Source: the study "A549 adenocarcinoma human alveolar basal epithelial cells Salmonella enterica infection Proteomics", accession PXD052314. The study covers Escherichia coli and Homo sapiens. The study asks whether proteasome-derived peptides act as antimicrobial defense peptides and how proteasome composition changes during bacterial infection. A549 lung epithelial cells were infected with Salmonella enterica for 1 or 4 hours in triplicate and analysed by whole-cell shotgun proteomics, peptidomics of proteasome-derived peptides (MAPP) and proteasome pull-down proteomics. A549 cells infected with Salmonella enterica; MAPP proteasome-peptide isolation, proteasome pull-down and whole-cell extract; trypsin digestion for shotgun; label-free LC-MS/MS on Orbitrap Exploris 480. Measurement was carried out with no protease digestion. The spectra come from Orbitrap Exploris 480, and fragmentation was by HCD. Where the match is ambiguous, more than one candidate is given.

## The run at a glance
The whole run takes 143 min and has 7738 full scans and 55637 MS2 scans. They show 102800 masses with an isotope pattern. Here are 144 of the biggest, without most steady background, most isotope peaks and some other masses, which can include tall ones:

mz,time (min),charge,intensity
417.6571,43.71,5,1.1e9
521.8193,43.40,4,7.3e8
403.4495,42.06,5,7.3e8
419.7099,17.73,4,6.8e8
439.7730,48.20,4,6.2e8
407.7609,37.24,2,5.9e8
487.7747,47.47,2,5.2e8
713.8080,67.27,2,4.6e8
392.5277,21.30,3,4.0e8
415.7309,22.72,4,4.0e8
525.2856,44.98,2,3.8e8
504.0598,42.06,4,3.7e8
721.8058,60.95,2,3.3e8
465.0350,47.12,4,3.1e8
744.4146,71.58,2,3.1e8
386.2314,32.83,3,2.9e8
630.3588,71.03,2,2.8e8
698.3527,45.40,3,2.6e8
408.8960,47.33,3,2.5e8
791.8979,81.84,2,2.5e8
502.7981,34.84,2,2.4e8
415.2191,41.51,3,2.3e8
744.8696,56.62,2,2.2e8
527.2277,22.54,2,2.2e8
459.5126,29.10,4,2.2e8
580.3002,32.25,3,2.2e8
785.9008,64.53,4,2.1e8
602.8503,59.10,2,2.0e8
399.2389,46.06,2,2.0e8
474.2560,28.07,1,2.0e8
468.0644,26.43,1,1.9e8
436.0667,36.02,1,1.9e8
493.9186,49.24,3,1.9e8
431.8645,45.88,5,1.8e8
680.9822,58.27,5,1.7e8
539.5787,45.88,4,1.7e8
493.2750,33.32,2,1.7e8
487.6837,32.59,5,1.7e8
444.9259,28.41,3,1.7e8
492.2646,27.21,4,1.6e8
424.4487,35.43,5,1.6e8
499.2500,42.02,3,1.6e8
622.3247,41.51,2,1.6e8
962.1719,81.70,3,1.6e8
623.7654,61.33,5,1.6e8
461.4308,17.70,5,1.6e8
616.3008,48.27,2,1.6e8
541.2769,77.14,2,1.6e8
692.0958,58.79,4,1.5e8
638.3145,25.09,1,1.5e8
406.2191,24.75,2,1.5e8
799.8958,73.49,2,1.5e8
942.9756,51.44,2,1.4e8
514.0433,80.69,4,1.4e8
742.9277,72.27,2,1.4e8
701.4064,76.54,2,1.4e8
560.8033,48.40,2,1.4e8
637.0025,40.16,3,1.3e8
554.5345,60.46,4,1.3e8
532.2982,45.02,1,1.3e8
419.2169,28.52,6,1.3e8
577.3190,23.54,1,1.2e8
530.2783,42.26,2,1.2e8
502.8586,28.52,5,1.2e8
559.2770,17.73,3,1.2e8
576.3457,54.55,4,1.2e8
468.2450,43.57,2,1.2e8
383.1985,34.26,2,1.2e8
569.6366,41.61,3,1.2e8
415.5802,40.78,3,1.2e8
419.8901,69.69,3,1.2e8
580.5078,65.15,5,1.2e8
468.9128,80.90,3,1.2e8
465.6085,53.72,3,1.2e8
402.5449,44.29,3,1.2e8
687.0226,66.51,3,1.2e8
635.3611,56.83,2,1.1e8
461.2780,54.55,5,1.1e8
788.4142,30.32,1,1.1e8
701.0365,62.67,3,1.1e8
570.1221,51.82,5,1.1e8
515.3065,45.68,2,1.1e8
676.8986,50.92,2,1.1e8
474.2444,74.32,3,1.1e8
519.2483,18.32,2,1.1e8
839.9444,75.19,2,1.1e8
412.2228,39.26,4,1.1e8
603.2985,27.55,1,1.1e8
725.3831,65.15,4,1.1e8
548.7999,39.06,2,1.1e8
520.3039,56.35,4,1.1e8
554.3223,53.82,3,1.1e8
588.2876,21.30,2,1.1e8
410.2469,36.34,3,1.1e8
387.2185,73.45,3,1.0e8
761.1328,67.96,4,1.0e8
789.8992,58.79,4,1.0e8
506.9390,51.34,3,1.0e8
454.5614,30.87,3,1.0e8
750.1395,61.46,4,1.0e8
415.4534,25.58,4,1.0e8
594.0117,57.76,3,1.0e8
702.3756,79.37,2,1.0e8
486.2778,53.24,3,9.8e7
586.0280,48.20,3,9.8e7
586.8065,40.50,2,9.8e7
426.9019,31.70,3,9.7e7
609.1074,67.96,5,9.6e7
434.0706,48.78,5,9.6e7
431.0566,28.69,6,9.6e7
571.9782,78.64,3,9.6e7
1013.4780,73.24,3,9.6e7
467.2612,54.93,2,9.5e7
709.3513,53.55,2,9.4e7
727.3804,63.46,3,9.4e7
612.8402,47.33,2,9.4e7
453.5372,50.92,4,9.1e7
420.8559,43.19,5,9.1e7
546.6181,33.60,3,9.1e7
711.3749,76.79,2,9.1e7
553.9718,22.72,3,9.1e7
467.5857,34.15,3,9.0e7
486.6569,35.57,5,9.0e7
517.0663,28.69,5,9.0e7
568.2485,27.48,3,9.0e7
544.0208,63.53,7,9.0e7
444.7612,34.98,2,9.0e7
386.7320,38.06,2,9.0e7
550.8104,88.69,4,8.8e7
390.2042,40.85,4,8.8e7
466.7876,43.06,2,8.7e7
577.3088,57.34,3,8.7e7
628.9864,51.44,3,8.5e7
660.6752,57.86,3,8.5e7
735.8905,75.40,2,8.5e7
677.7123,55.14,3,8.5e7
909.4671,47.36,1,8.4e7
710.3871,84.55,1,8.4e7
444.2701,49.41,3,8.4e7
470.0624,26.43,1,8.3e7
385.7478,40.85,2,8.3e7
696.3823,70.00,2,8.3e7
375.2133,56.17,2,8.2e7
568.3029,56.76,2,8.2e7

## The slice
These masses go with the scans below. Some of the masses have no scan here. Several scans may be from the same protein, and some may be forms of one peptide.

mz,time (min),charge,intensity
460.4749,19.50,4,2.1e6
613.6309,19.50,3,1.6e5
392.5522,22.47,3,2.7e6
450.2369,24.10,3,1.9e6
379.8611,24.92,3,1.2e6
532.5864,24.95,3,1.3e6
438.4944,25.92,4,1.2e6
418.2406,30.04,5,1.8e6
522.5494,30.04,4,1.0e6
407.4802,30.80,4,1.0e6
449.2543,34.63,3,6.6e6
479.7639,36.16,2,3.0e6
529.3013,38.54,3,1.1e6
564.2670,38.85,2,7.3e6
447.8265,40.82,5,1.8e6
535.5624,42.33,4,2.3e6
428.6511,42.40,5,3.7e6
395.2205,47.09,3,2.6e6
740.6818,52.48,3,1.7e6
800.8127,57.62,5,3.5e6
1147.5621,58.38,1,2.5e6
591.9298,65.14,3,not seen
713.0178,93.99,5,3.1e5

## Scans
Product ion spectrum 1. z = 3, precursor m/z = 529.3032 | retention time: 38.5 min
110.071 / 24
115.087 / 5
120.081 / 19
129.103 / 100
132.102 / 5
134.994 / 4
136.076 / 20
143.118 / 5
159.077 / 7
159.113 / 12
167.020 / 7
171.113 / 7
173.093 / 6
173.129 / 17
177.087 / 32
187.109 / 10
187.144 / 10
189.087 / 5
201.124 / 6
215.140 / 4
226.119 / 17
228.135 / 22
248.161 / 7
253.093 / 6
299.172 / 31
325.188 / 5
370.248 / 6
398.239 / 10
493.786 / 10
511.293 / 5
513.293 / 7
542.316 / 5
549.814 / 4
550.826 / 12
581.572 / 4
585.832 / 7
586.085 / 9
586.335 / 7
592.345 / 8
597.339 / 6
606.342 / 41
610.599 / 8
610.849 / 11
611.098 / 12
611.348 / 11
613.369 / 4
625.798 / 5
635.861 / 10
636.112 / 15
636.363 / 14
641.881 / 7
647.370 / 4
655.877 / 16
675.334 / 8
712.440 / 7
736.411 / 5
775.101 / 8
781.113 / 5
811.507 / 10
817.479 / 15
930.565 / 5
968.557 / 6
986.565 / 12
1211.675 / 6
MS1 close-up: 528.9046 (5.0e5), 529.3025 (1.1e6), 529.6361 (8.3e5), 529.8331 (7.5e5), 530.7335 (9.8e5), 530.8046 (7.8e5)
Peak annotations:
177.087 → y2 +SA
585.832 → y11^2
187.109 → b2 +SV
986.565 → b9
493.786 → b9^2
542.316 → b10^2 +P
1211.675 → b11 +Q
606.342 → b11^2
655.877 → b12^2 +V
159.077 → y2-18
398.239 → b4-18
968.557 → b9-18
597.339 → b11-18^2
647.370 → b12-17^2
159.113 → a2
325.188 → internal PQV
586.335 → y11^2+i
Rank 1: SVKTARELTPQVVSA (prob. 0.98)
From: Vinculin (VCL, P18206)

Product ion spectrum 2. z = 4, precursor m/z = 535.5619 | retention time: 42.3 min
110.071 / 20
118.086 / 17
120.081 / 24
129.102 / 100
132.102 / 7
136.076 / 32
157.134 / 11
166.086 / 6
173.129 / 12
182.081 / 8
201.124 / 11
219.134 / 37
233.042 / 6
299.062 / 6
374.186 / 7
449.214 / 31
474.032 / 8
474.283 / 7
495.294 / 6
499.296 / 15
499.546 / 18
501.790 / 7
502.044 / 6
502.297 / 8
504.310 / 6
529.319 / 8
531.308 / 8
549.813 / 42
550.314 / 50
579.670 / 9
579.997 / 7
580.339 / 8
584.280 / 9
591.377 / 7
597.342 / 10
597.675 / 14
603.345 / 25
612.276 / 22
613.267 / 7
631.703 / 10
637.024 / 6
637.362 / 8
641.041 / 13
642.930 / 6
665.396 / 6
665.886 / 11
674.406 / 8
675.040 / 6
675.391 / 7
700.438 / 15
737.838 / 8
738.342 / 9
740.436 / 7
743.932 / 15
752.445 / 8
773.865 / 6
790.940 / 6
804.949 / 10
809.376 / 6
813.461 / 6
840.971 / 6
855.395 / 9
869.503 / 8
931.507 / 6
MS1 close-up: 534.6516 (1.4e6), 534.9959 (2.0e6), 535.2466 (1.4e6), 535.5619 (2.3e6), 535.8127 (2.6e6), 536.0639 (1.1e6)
Peak annotations:
118.086 → y1 +V
219.134 → y2 +T
642.930 → y12^2
700.438 → y13^2 +D
449.214 → b3 +RYE
612.276 → b4 +Y
855.395 → b6 +KD
804.949 → b13^2
579.670 → b14^3 +K
603.345 → b15^3 +A
641.041 → b16^3 +I
201.124 → y2-18
584.280 → a4
531.308 → p-17^4
136.076 → Y immonium
Rank 1: RYEYKDGSRKLLVKAITV (prob. 0.99)
From: Proteasome inhibitor PI31 subunit (PSMF1, Q92530)

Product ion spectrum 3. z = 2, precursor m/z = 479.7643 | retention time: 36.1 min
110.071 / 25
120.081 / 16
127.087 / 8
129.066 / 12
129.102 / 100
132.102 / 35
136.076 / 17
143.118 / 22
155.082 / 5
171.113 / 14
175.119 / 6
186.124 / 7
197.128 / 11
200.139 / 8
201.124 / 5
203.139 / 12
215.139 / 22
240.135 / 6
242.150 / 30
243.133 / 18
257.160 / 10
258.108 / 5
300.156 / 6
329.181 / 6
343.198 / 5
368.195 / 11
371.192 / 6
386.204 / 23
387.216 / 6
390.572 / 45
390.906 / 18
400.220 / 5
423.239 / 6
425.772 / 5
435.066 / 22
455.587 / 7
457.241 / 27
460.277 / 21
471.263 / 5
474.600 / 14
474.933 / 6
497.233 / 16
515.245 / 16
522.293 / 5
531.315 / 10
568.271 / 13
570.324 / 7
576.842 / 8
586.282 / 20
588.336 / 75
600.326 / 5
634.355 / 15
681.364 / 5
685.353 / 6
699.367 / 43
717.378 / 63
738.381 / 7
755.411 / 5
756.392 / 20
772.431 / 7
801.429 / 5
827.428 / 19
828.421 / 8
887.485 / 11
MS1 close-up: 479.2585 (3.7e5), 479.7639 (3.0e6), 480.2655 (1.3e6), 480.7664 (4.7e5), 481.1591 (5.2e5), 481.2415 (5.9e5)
Peak annotations:
132.102 → y1 +L
203.139 → y2 +A
460.277 → y4 +KE
531.315 → y5 +A
588.336 → y6 +G
717.378 → y7 +E
887.485 → y9 +GL
129.066 → b2 +AG
242.150 → b3 +L
371.192 → b4 +E
756.392 → b8
827.428 → b9 +A
570.324 → y6-18
699.367 → y7-18
738.381 → b8-18
343.198 → a4
257.160 → internal GAK
258.108 → internal EGA
300.156 → internal GLE
329.181 → internal AKE
386.204 → internal EGAK
400.220 → internal AKEA
Rank 1: AGLEGAKEAL (prob. 0.99)
From: Vacuolar protein sorting-associated protein 4B (VPS4B, O75351) (or a close relative)

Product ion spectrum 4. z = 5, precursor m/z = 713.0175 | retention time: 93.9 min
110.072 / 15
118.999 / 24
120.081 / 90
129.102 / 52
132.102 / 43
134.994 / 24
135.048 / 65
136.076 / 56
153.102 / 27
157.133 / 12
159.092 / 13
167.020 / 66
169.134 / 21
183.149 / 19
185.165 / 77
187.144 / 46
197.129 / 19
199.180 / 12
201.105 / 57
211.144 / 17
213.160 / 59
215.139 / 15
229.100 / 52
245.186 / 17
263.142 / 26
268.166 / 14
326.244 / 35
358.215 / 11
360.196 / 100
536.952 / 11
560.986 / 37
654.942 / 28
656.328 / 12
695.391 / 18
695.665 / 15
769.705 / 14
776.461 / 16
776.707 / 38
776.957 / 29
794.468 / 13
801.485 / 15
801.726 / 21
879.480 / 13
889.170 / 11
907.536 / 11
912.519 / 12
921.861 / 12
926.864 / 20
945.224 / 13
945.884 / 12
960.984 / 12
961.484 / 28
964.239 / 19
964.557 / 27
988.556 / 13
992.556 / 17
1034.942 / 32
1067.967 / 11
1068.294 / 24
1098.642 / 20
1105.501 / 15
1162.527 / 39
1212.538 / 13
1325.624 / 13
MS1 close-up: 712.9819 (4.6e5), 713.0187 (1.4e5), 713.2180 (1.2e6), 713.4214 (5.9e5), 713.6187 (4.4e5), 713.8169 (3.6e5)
Peak annotations: nothing assigned
Rank 1: unknown

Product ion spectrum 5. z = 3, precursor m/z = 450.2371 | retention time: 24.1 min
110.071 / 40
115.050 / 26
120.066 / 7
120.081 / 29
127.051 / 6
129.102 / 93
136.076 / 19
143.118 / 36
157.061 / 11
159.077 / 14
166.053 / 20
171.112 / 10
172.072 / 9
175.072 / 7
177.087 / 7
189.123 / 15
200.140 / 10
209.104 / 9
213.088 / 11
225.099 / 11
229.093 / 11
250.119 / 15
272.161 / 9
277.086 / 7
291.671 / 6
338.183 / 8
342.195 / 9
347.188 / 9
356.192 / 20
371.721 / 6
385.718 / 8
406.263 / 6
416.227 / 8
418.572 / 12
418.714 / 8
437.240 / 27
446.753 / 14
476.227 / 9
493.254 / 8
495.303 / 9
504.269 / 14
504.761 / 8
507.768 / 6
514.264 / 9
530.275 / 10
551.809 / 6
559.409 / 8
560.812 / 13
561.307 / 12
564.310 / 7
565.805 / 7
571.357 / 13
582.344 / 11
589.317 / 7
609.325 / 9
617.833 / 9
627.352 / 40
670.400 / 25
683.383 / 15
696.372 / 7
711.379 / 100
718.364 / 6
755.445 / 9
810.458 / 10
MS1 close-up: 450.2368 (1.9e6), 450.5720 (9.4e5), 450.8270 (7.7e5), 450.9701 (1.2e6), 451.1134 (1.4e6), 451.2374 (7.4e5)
Peak annotations:
120.066 → y1 +T
177.087 → y2 +G
514.264 → y5 +SHL
627.352 → y6 +I
755.445 → y7 +K
446.753 → y8^2 +H
504.269 → y9^2 +D
560.812 → y10^2 +I
617.833 → y11^2 +N
115.050 → b2 +GG
229.093 → b3 +N
530.275 → b10^2
159.077 → y2-18
272.161 → y3-18
551.809 → y10-18^2
338.183 → internal ISH
110.071 → H immonium
Rank 1: GGNIDHKISHLGT (prob. 0.99)
From: Ankyrin repeat and SOCS box protein 9 (ASB9, Q96DX5)

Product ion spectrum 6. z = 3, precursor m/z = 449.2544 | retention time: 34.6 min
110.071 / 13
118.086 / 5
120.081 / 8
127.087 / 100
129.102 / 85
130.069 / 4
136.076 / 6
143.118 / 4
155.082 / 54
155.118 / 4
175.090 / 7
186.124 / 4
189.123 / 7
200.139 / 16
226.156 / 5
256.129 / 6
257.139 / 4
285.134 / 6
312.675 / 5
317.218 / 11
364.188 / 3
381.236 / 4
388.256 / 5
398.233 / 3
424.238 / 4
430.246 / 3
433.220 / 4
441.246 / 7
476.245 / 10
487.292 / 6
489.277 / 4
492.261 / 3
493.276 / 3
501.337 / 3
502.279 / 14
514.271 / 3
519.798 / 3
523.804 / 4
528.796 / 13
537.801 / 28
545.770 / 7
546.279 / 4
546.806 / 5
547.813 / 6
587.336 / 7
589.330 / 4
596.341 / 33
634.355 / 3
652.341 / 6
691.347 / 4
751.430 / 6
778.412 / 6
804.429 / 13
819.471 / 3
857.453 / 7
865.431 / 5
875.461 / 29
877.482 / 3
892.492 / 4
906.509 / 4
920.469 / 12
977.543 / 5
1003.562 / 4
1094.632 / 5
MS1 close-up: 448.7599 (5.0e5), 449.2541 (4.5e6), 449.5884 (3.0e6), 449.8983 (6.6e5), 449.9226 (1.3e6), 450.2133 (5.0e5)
Peak annotations:
118.086 → y1 +V
189.123 → y2 +A
317.218 → y3 +K
388.256 → y4 +A
501.337 → y5 +L
751.430 → y7 +SY
1094.632 → y11
547.813 → y11^2
596.341 → y12^2 +P
430.246 → y13^3 +P
155.082 → b2 +GP
587.336 → y12-18^2
127.087 → a2
256.129 → internal PGT
364.188 → internal SYL
441.246 → internal PGTGK
136.076 → Y immonium
Rank 1: GPPGTGKSYLAKAV (prob. 0.99)
From: Vacuolar protein sorting-associated protein 4B (VPS4B, O75351) (or a close relative)

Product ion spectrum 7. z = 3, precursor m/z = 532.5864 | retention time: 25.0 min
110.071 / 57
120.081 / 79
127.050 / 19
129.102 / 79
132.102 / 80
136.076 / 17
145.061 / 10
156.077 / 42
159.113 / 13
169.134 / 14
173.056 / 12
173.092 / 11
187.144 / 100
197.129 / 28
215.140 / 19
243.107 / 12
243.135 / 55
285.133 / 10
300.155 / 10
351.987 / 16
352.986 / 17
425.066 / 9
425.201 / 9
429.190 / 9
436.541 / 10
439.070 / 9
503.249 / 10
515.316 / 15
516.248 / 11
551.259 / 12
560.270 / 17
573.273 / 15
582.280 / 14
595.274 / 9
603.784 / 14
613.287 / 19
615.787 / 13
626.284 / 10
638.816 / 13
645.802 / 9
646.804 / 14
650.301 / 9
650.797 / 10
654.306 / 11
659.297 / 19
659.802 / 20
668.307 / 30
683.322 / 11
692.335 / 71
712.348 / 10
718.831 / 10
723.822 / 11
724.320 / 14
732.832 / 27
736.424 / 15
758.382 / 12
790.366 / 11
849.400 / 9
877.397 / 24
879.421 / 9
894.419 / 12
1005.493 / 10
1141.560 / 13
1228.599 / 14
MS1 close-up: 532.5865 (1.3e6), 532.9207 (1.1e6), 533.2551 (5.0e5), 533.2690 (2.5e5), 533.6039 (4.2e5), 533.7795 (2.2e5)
Peak annotations:
132.102 → y1 +L
638.816 → y10^2
712.348 → y11^2 +F
173.056 → b2 +GD
613.287 → b5 +FHR
877.397 → b7 +TY
1005.493 → b8 +K
503.249 → b8^2
560.270 → b9^2 +N
603.784 → b10^2 +S
668.307 → b11^2 +E
732.832 → b12^2 +E
243.135 → y2-18
595.274 → b5-18
551.259 → b9-18^2
659.297 → b11-18^2
659.802 → b11-17^2
723.822 → b12-18^2
724.320 → b12-17^2
145.061 → a2
849.400 → a7
285.133 → internal FH
110.071 → H immonium
120.081 → F immonium
136.076 → Y immonium
Rank 1: GDFHRTYKNSEEL (prob. 0.99)
From: Proteasome inhibitor PI31 subunit (PSMF1, Q92530)

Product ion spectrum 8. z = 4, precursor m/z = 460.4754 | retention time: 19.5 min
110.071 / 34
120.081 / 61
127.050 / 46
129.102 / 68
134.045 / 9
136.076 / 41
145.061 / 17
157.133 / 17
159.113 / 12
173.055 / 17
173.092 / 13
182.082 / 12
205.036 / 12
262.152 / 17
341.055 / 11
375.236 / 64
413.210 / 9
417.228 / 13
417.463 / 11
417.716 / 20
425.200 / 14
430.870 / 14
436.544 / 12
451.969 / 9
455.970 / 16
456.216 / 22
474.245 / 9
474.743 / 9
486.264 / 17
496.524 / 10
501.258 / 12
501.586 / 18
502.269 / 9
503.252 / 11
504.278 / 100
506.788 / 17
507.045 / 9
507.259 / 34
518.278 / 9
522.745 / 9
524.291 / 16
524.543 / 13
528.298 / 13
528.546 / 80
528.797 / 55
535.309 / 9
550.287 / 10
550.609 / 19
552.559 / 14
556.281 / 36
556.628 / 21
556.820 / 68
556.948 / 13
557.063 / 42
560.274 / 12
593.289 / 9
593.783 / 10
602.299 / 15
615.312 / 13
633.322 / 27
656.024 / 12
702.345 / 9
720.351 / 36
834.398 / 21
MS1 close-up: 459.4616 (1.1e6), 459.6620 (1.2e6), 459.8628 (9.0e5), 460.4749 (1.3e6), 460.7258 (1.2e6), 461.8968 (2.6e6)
Compared with scan 7, this peptide measures about 243.14 Da heavier. The peaks in common include that scan's b2, b8^2 and b9^2. Shifted by that mass: that scan's y1 to 375.236 (y3 here).
Peak annotations:
262.152 → y2 +RS
375.236 → y3 +L
504.278 → y4 +E
633.322 → y5 +E
720.351 → y6 +S
834.398 → y7 +N
507.259 → y12^3
556.281 → y13^3 +F
417.463 → y13^4
173.055 → b2 +GD
503.252 → b8^2
560.274 → b9^2 +N
486.264 → y4-18
615.312 → y5-18
702.345 → y6-18
145.061 → a2
455.970 → p-18^4
456.216 → p-17^4
110.071 → H immonium
120.081 → F immonium
136.076 → Y immonium
417.716 → y13^4+i
Rank 1: GDFHRTYKNSEELRS (prob. 0.99)
From: Proteasome inhibitor PI31 subunit (PSMF1, Q92530)

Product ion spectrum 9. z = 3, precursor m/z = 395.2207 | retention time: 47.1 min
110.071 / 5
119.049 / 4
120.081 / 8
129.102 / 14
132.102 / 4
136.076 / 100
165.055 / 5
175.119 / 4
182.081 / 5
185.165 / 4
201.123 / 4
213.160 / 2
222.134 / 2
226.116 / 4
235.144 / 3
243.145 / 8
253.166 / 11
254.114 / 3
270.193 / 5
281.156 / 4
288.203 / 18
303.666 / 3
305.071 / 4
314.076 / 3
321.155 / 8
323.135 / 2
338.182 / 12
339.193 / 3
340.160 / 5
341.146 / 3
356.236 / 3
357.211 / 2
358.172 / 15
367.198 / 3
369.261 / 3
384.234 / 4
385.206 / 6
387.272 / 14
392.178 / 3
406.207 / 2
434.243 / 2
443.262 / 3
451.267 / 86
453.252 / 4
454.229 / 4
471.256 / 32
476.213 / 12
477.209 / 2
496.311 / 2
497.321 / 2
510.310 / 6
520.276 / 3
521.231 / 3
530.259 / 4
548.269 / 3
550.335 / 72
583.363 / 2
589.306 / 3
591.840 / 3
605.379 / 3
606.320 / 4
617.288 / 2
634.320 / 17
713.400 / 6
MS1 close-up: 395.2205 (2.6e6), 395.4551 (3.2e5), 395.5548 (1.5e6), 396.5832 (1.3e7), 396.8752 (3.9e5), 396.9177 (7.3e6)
Peak annotations:
182.081 → y1 +Y
338.182 → y2 +R
451.267 → y3 +L
550.335 → y4 +V
713.400 → y5 +Y
243.145 → b2 +NK
358.172 → b3 +D
471.256 → b4 +L
634.320 → b5 +Y
367.198 → b6^2 +V
321.155 → y2-17
434.243 → y3-17
226.116 → b2-17
340.160 → b3-18
341.146 → b3-17
454.229 → b4-17
617.288 → b5-17
443.262 → a4
185.165 → internal VL-28
213.160 → internal VL
270.193 → internal LR
357.211 → internal KDL
369.261 → internal VLR
520.276 → internal KDLY
136.076 → Y immonium
Rank 1: NKDLYVLRY (prob. 0.99)
From: Proteasome inhibitor PI31 subunit (PSMF1, Q92530)

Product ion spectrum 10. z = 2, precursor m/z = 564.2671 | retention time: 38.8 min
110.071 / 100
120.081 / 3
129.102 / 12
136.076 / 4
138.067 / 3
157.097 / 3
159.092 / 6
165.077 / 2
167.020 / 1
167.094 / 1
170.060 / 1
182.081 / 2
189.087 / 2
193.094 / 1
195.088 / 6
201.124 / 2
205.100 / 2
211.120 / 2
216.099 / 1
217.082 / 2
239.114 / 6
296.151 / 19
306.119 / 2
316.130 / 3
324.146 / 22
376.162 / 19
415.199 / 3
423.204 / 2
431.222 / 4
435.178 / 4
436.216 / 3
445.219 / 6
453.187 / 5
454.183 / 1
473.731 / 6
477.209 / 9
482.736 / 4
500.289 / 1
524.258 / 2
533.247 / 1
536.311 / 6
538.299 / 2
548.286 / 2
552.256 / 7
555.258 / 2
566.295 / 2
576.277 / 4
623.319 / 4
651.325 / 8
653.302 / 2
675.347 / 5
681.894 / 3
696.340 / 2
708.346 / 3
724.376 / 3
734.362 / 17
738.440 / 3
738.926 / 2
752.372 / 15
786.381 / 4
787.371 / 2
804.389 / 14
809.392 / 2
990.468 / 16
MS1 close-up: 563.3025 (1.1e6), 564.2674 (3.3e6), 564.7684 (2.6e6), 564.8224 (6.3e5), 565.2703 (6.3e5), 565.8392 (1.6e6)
Peak annotations:
182.081 → y1 +Y
376.162 → y3 +HG
477.209 → y4 +T
576.277 → y5 +V
675.347 → y6 +V
804.389 → y7 +E
990.468 → y8 +W
324.146 → b2 +HW
453.187 → b3 +E
552.256 → b4 +V
651.325 → b5 +V
752.372 → b6 +T
445.219 → b7^2 +H
473.731 → b8^2 +G
786.381 → y7-18
435.178 → b3-18
734.362 → b6-18
436.216 → b7-18^2
296.151 → a2
524.258 → a4
724.376 → a6
555.258 → p-18^2
167.094 → internal HG-28
195.088 → internal HG
201.124 → internal VT
211.120 → internal TH-28
239.114 → internal TH
316.130 → internal WE
415.199 → internal WEV
110.071 → H immonium
136.076 → Y immonium
159.092 → W immonium
Rank 1: HWEVVTHGY (prob. 0.99)
From: Proteasome inhibitor PI31 subunit (PSMF1, Q92530)

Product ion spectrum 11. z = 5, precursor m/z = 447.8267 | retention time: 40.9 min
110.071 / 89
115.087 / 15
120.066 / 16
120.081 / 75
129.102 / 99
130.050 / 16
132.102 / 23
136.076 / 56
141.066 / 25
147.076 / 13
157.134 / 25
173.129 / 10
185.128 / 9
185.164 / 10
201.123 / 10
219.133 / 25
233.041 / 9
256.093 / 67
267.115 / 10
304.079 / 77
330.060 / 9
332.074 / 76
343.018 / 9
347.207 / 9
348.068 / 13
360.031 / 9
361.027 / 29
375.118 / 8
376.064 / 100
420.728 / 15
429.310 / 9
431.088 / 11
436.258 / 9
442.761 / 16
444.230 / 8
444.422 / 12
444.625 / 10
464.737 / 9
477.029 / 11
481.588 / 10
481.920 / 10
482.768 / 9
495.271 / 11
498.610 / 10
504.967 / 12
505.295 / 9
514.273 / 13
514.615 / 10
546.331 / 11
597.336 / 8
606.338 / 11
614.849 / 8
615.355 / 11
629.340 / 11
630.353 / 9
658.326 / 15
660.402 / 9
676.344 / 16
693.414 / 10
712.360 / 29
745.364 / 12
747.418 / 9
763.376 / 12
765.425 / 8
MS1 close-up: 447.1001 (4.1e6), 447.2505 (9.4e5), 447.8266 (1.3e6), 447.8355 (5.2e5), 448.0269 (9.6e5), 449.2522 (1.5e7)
Peak annotations: nothing assigned
Rank 1: no confident match

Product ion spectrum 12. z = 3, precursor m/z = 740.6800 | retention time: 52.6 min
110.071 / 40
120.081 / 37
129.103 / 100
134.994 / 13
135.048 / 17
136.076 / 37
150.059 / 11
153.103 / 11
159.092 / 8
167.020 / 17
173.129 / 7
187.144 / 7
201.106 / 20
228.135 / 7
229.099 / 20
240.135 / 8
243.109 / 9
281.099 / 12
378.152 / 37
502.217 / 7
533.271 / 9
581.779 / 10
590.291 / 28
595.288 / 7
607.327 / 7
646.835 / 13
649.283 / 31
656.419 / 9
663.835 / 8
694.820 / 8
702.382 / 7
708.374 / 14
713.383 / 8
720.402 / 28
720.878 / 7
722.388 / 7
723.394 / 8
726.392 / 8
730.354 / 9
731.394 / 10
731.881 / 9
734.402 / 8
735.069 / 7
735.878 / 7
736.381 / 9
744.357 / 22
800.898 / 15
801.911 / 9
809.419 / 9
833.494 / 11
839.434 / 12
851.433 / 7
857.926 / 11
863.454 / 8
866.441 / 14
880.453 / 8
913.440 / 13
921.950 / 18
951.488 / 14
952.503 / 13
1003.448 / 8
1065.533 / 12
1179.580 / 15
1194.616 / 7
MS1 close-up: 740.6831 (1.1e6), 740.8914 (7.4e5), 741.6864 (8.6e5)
Peak annotations:
150.059 → y1 +M
281.099 → y2 +M
378.152 → y3 +P
502.217 → b4
649.283 → b5 +F
1003.448 → b8 +PEQ
694.820 → b12^2
744.357 → b13^2 +V
800.898 → b14^2 +I
857.926 → b15^2 +N
921.950 → b16^2 +Q
913.440 → b16-17^2
120.081 → F immonium
Rank 1: KDEEFPEQKAGEVINQPMM (prob. 0.99)
From: Vinculin (VCL, P18206)

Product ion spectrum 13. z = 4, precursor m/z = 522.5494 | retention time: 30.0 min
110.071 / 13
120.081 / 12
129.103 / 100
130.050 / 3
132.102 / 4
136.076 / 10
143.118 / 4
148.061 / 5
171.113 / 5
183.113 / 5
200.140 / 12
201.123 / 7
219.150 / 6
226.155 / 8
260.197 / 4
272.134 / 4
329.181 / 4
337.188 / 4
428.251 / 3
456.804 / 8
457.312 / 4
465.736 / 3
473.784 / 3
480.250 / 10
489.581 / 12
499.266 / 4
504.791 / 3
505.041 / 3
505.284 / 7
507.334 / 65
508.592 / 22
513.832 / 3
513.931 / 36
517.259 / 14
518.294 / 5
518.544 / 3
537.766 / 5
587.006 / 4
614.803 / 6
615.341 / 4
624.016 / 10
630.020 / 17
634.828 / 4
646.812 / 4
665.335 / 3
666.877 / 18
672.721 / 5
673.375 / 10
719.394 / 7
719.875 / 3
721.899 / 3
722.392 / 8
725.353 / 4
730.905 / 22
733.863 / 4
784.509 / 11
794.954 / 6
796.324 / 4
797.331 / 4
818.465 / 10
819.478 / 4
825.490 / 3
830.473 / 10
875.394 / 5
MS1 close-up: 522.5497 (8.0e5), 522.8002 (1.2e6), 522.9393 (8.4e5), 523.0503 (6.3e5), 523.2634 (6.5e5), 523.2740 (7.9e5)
Peak annotations:
132.102 → y1 +L
507.334 → y8^2
666.877 → y11^2 +CTD
730.905 → y12^2 +Q
794.954 → y13^2 +K
830.473 → y14^2 +A
587.006 → y15^3 +V
630.020 → y16^3 +E
672.721 → y17^3 +K
504.791 → y17^4
200.140 → b2 +AK
329.181 → b3 +E
428.251 → b4 +V
480.250 → b9^2
537.766 → b10^2 +D
721.899 → y12-18^2
722.392 → y12-17^2
183.113 → b2-17
518.294 → p-17^4
505.041 → y17^4+i
518.544 → p-17^4+i
Rank 1: AKEVAKQCTDKRIRTNLL (prob. 0.99)
From: Vinculin (VCL, P18206)

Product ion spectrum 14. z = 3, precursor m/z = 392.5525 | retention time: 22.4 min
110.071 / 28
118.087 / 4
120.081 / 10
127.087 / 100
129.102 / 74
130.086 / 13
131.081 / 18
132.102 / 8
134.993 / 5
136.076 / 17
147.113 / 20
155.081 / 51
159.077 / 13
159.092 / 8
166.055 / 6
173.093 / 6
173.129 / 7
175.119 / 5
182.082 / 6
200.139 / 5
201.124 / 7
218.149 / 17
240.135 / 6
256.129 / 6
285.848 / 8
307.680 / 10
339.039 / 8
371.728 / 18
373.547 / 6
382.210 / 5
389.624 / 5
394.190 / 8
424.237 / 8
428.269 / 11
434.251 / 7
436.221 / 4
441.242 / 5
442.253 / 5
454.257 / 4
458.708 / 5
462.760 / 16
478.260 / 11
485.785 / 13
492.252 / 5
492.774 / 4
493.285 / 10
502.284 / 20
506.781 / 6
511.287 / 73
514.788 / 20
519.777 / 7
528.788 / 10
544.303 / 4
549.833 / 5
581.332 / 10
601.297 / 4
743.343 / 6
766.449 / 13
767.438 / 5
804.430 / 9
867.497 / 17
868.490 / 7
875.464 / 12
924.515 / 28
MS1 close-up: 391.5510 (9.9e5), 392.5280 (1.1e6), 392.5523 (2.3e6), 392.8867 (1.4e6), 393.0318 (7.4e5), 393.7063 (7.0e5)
Relative to scan 6, this peptide measures about 170.11 Da lighter. Recurring here: that scan's b2. Shifted by that mass, divided by the ion's charge: scan 6's y3 to 147.113 (y1 here), y4 to 218.149 (y2 here), y7 to 581.332 (y5 here), y11 to 924.515 (y9 here), y11^2 to 462.760 (y9^2 here).
Peak annotations:
147.113 → y1 +K
218.149 → y2 +A
581.332 → y5 +SYL
766.449 → y7 +GK
867.497 → y8 +T
434.251 → y8^2
924.515 → y9 +G
462.760 → y9^2
511.287 → y10^2 +P
373.547 → y11^3 +P
155.081 → b2 +GP
129.102 → y1-18
130.086 → y1-17
200.139 → y2-18
201.124 → y2-17
502.284 → y10-18^2
127.087 → a2
131.081 → internal GT-28
159.077 → internal GT
256.129 → internal PGT
436.221 → internal GKSY
441.242 → internal PGTGK
136.076 → Y immonium
Rank 1: GPPGTGKSYLAK (prob. 0.99)
From: Vacuolar protein sorting-associated protein 4B (VPS4B, O75351) (or a close relative)

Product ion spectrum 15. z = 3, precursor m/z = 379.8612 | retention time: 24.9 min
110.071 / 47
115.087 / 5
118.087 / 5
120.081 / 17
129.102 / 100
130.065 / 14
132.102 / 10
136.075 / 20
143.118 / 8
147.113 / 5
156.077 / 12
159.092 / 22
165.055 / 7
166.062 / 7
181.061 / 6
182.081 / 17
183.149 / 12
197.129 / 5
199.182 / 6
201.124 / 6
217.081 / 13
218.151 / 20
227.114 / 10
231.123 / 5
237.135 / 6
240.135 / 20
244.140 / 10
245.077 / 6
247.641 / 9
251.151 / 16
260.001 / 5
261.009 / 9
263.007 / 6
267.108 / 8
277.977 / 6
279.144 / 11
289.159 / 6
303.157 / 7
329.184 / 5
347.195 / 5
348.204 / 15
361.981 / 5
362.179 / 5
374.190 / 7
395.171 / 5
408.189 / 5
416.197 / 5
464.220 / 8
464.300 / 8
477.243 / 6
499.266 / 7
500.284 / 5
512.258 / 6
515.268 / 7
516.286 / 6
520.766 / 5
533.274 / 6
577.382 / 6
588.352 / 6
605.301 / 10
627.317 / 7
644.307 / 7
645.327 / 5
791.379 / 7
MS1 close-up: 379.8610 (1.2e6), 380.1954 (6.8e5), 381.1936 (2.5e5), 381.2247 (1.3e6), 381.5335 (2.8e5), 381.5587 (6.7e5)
Peak annotations:
218.151 → y2 +KA
347.195 → y3 +E
533.274 → y4 +W
464.220 → y7^2 +HEQ
520.766 → y8^2 +I
348.204 → b3 +PIH
477.243 → b4 +E
605.301 → b5 +Q
303.157 → b5^2
791.379 → b6 +W
201.124 → y2-17
329.184 → y3-18
515.268 → y4-18
644.307 → y5-17
512.258 → y8-17^2
183.149 → a2
374.190 → p-17^3
395.171 → internal HEQ
110.071 → H immonium
159.092 → W immonium
Rank 1: PIHEQWEKA (prob. 0.99)
From: Proteasome inhibitor PI31 subunit (PSMF1, Q92530)

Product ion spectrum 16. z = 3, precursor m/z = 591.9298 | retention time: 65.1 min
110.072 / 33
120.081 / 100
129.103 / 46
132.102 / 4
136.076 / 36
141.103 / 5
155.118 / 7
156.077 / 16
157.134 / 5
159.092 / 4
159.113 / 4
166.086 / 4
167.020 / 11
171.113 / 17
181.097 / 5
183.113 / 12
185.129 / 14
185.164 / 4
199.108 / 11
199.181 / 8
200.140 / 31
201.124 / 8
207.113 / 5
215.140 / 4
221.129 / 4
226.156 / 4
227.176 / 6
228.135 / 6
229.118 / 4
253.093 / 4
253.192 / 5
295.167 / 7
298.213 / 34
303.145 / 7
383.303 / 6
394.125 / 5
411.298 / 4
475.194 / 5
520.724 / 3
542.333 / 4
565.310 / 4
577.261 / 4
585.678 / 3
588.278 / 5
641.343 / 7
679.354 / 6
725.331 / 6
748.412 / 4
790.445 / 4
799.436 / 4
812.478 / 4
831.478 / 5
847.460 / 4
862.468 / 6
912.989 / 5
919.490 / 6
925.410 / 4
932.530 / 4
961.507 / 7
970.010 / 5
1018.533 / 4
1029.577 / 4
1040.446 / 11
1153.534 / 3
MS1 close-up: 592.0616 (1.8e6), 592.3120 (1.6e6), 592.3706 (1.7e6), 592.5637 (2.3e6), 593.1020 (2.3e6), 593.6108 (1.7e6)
Peak annotations:
156.077 → y1 +H
303.145 → y2 +F
475.194 → y4 +GD
588.278 → y5 +L
725.331 → y6 +H
925.410 → y8 +AE
1040.446 → y9 +D
520.724 → y9^2
1153.534 → y10 +I
577.261 → y10^2
228.135 → b2 +NL
200.140 → a2
171.113 → internal LG
201.124 → internal LD-28
229.118 → internal LD
394.125 → internal DDY
110.072 → H immonium
120.081 → F immonium
136.076 → Y immonium
Rank 1: NLDDYIDAEHLGDFH (prob. 0.99)
From: Proteasome inhibitor PI31 subunit (PSMF1, Q92530)

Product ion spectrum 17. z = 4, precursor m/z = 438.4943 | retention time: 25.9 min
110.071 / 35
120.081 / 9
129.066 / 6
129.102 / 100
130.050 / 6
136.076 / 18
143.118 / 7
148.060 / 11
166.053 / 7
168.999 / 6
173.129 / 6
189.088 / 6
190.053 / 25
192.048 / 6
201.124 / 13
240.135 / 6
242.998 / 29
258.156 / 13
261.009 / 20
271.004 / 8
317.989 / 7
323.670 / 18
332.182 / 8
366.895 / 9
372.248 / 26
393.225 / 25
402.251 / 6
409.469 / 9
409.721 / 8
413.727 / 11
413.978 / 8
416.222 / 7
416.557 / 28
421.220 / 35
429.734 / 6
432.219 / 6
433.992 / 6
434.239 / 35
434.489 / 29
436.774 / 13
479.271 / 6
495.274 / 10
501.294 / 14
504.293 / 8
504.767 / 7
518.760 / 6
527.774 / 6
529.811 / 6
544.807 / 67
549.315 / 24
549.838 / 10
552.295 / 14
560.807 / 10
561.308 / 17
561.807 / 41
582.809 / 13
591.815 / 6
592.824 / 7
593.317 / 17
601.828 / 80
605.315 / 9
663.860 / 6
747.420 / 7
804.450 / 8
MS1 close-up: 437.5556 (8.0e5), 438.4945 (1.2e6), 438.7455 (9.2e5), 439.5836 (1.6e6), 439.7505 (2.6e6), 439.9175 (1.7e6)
Peak annotations:
372.248 → y6^2
436.774 → y7^2 +E
501.294 → y8^2 +E
544.807 → y9^2 +S
601.828 → y10^2 +N
258.156 → b2 +RT
421.220 → b3 +Y
549.315 → b4 +K
332.182 → b5^2 +N
592.824 → y10-18^2
593.317 → y10-17^2
323.670 → b5-17^2
393.225 → a3
433.992 → p-18^4
434.239 → p-17^4
136.076 → Y immonium
434.489 → p-17^4+i
Rank 1: RTYKNSEELRSRIV (prob. 0.99)
From: Proteasome inhibitor PI31 subunit (PSMF1, Q92530)

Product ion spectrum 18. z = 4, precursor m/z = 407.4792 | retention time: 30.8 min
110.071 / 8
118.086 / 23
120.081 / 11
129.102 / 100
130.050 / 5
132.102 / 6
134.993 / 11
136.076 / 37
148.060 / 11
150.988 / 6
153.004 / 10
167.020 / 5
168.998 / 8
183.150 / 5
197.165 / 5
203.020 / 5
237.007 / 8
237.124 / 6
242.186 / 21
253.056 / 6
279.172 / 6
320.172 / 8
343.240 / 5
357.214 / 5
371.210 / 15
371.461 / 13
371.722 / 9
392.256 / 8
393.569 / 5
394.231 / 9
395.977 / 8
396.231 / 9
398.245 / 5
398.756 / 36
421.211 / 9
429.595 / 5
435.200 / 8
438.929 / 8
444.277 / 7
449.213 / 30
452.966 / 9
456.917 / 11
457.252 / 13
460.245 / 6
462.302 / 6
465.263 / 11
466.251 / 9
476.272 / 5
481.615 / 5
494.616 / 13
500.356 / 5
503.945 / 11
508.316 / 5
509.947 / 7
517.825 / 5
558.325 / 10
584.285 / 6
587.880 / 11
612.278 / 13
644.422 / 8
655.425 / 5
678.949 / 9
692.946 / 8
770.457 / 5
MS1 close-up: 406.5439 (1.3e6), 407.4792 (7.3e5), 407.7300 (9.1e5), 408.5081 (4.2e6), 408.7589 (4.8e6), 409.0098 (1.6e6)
Compared with scan 2, this peptide measures about 512.33 Da lighter. Shared peaks include scan 2's b3, b4 and y1. Moved by the same mass, divided by the ion's charge: scan 2's y13^2 to 444.277 (y8^2 here).
Peak annotations:
118.086 → y1 +V
444.277 → y8^2
508.316 → y9^2 +K
393.569 → y10^3 +Y
320.172 → b2 +RY
449.213 → b3 +E
612.278 → b4 +Y
466.251 → b11^3
503.945 → b12^3 +L
584.285 → a4
421.211 → internal EYK
136.076 → Y immonium
Rank 1: RYEYKDGSRKLLV (prob. 0.99)
From: Proteasome inhibitor PI31 subunit (PSMF1, Q92530)

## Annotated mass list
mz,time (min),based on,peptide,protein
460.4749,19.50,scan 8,GDFHRTYKNSEELRS,PSMF1
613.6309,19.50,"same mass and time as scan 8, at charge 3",GDFHRTYKNSEELRS,PSMF1
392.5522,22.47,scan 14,GPPGTGKSYLAK,VPS4B (or a close relative)
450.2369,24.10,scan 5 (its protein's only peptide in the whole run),GGNIDHKISHLGT,ASB9 (rests on one peptide)
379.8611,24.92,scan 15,PIHEQWEKA,PSMF1
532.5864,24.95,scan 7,GDFHRTYKNSEEL,PSMF1
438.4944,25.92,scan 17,RTYKNSEELRSRIV,PSMF1
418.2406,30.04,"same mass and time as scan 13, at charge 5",AKEVAKQCTDKRIRTNLL,VCL
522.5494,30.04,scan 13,AKEVAKQCTDKRIRTNLL,VCL
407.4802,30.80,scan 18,RYEYKDGSRKLLV,PSMF1
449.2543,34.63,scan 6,GPPGTGKSYLAKAV,VPS4B (or a close relative)
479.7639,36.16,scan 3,AGLEGAKEAL,VPS4B (or a close relative)
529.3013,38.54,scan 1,SVKTARELTPQVVSA,VCL
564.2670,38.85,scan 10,HWEVVTHGY,PSMF1
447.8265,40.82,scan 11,unlabelled,-
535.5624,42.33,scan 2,RYEYKDGSRKLLVKAITV,PSMF1
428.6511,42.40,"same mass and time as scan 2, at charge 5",RYEYKDGSRKLLVKAITV,PSMF1
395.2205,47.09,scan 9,NKDLYVLRY,PSMF1
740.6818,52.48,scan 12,KDEEFPEQKAGEVINQPMM,VCL
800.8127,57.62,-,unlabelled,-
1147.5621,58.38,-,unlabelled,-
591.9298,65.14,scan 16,NLDDYIDAEHLGDFH,PSMF1
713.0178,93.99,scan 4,unlabelled,-

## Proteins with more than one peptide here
- Scans 1, 12 and 13: 3 peptides of Vinculin (VCL, P18206). These scans cover residues 664-678, 881-899 and 1033-1050 of its 1134 residues.
- Scans 2, 7, 8, 9, 10, 15, 16, 17 and 18: 9 peptides of Proteasome inhibitor PI31 subunit (PSMF1, Q92530). These scans cover residues 27-35, 61-85, 107-135 and 141-149 of its 271 residues.
- Scans 3, 6 and 14: 3 peptides of Vacuolar protein sorting-associated protein 4B (VPS4B, O75351). These scans cover residues 137-146 and 174-187 of its 444 residues. Each could also come from a close relative.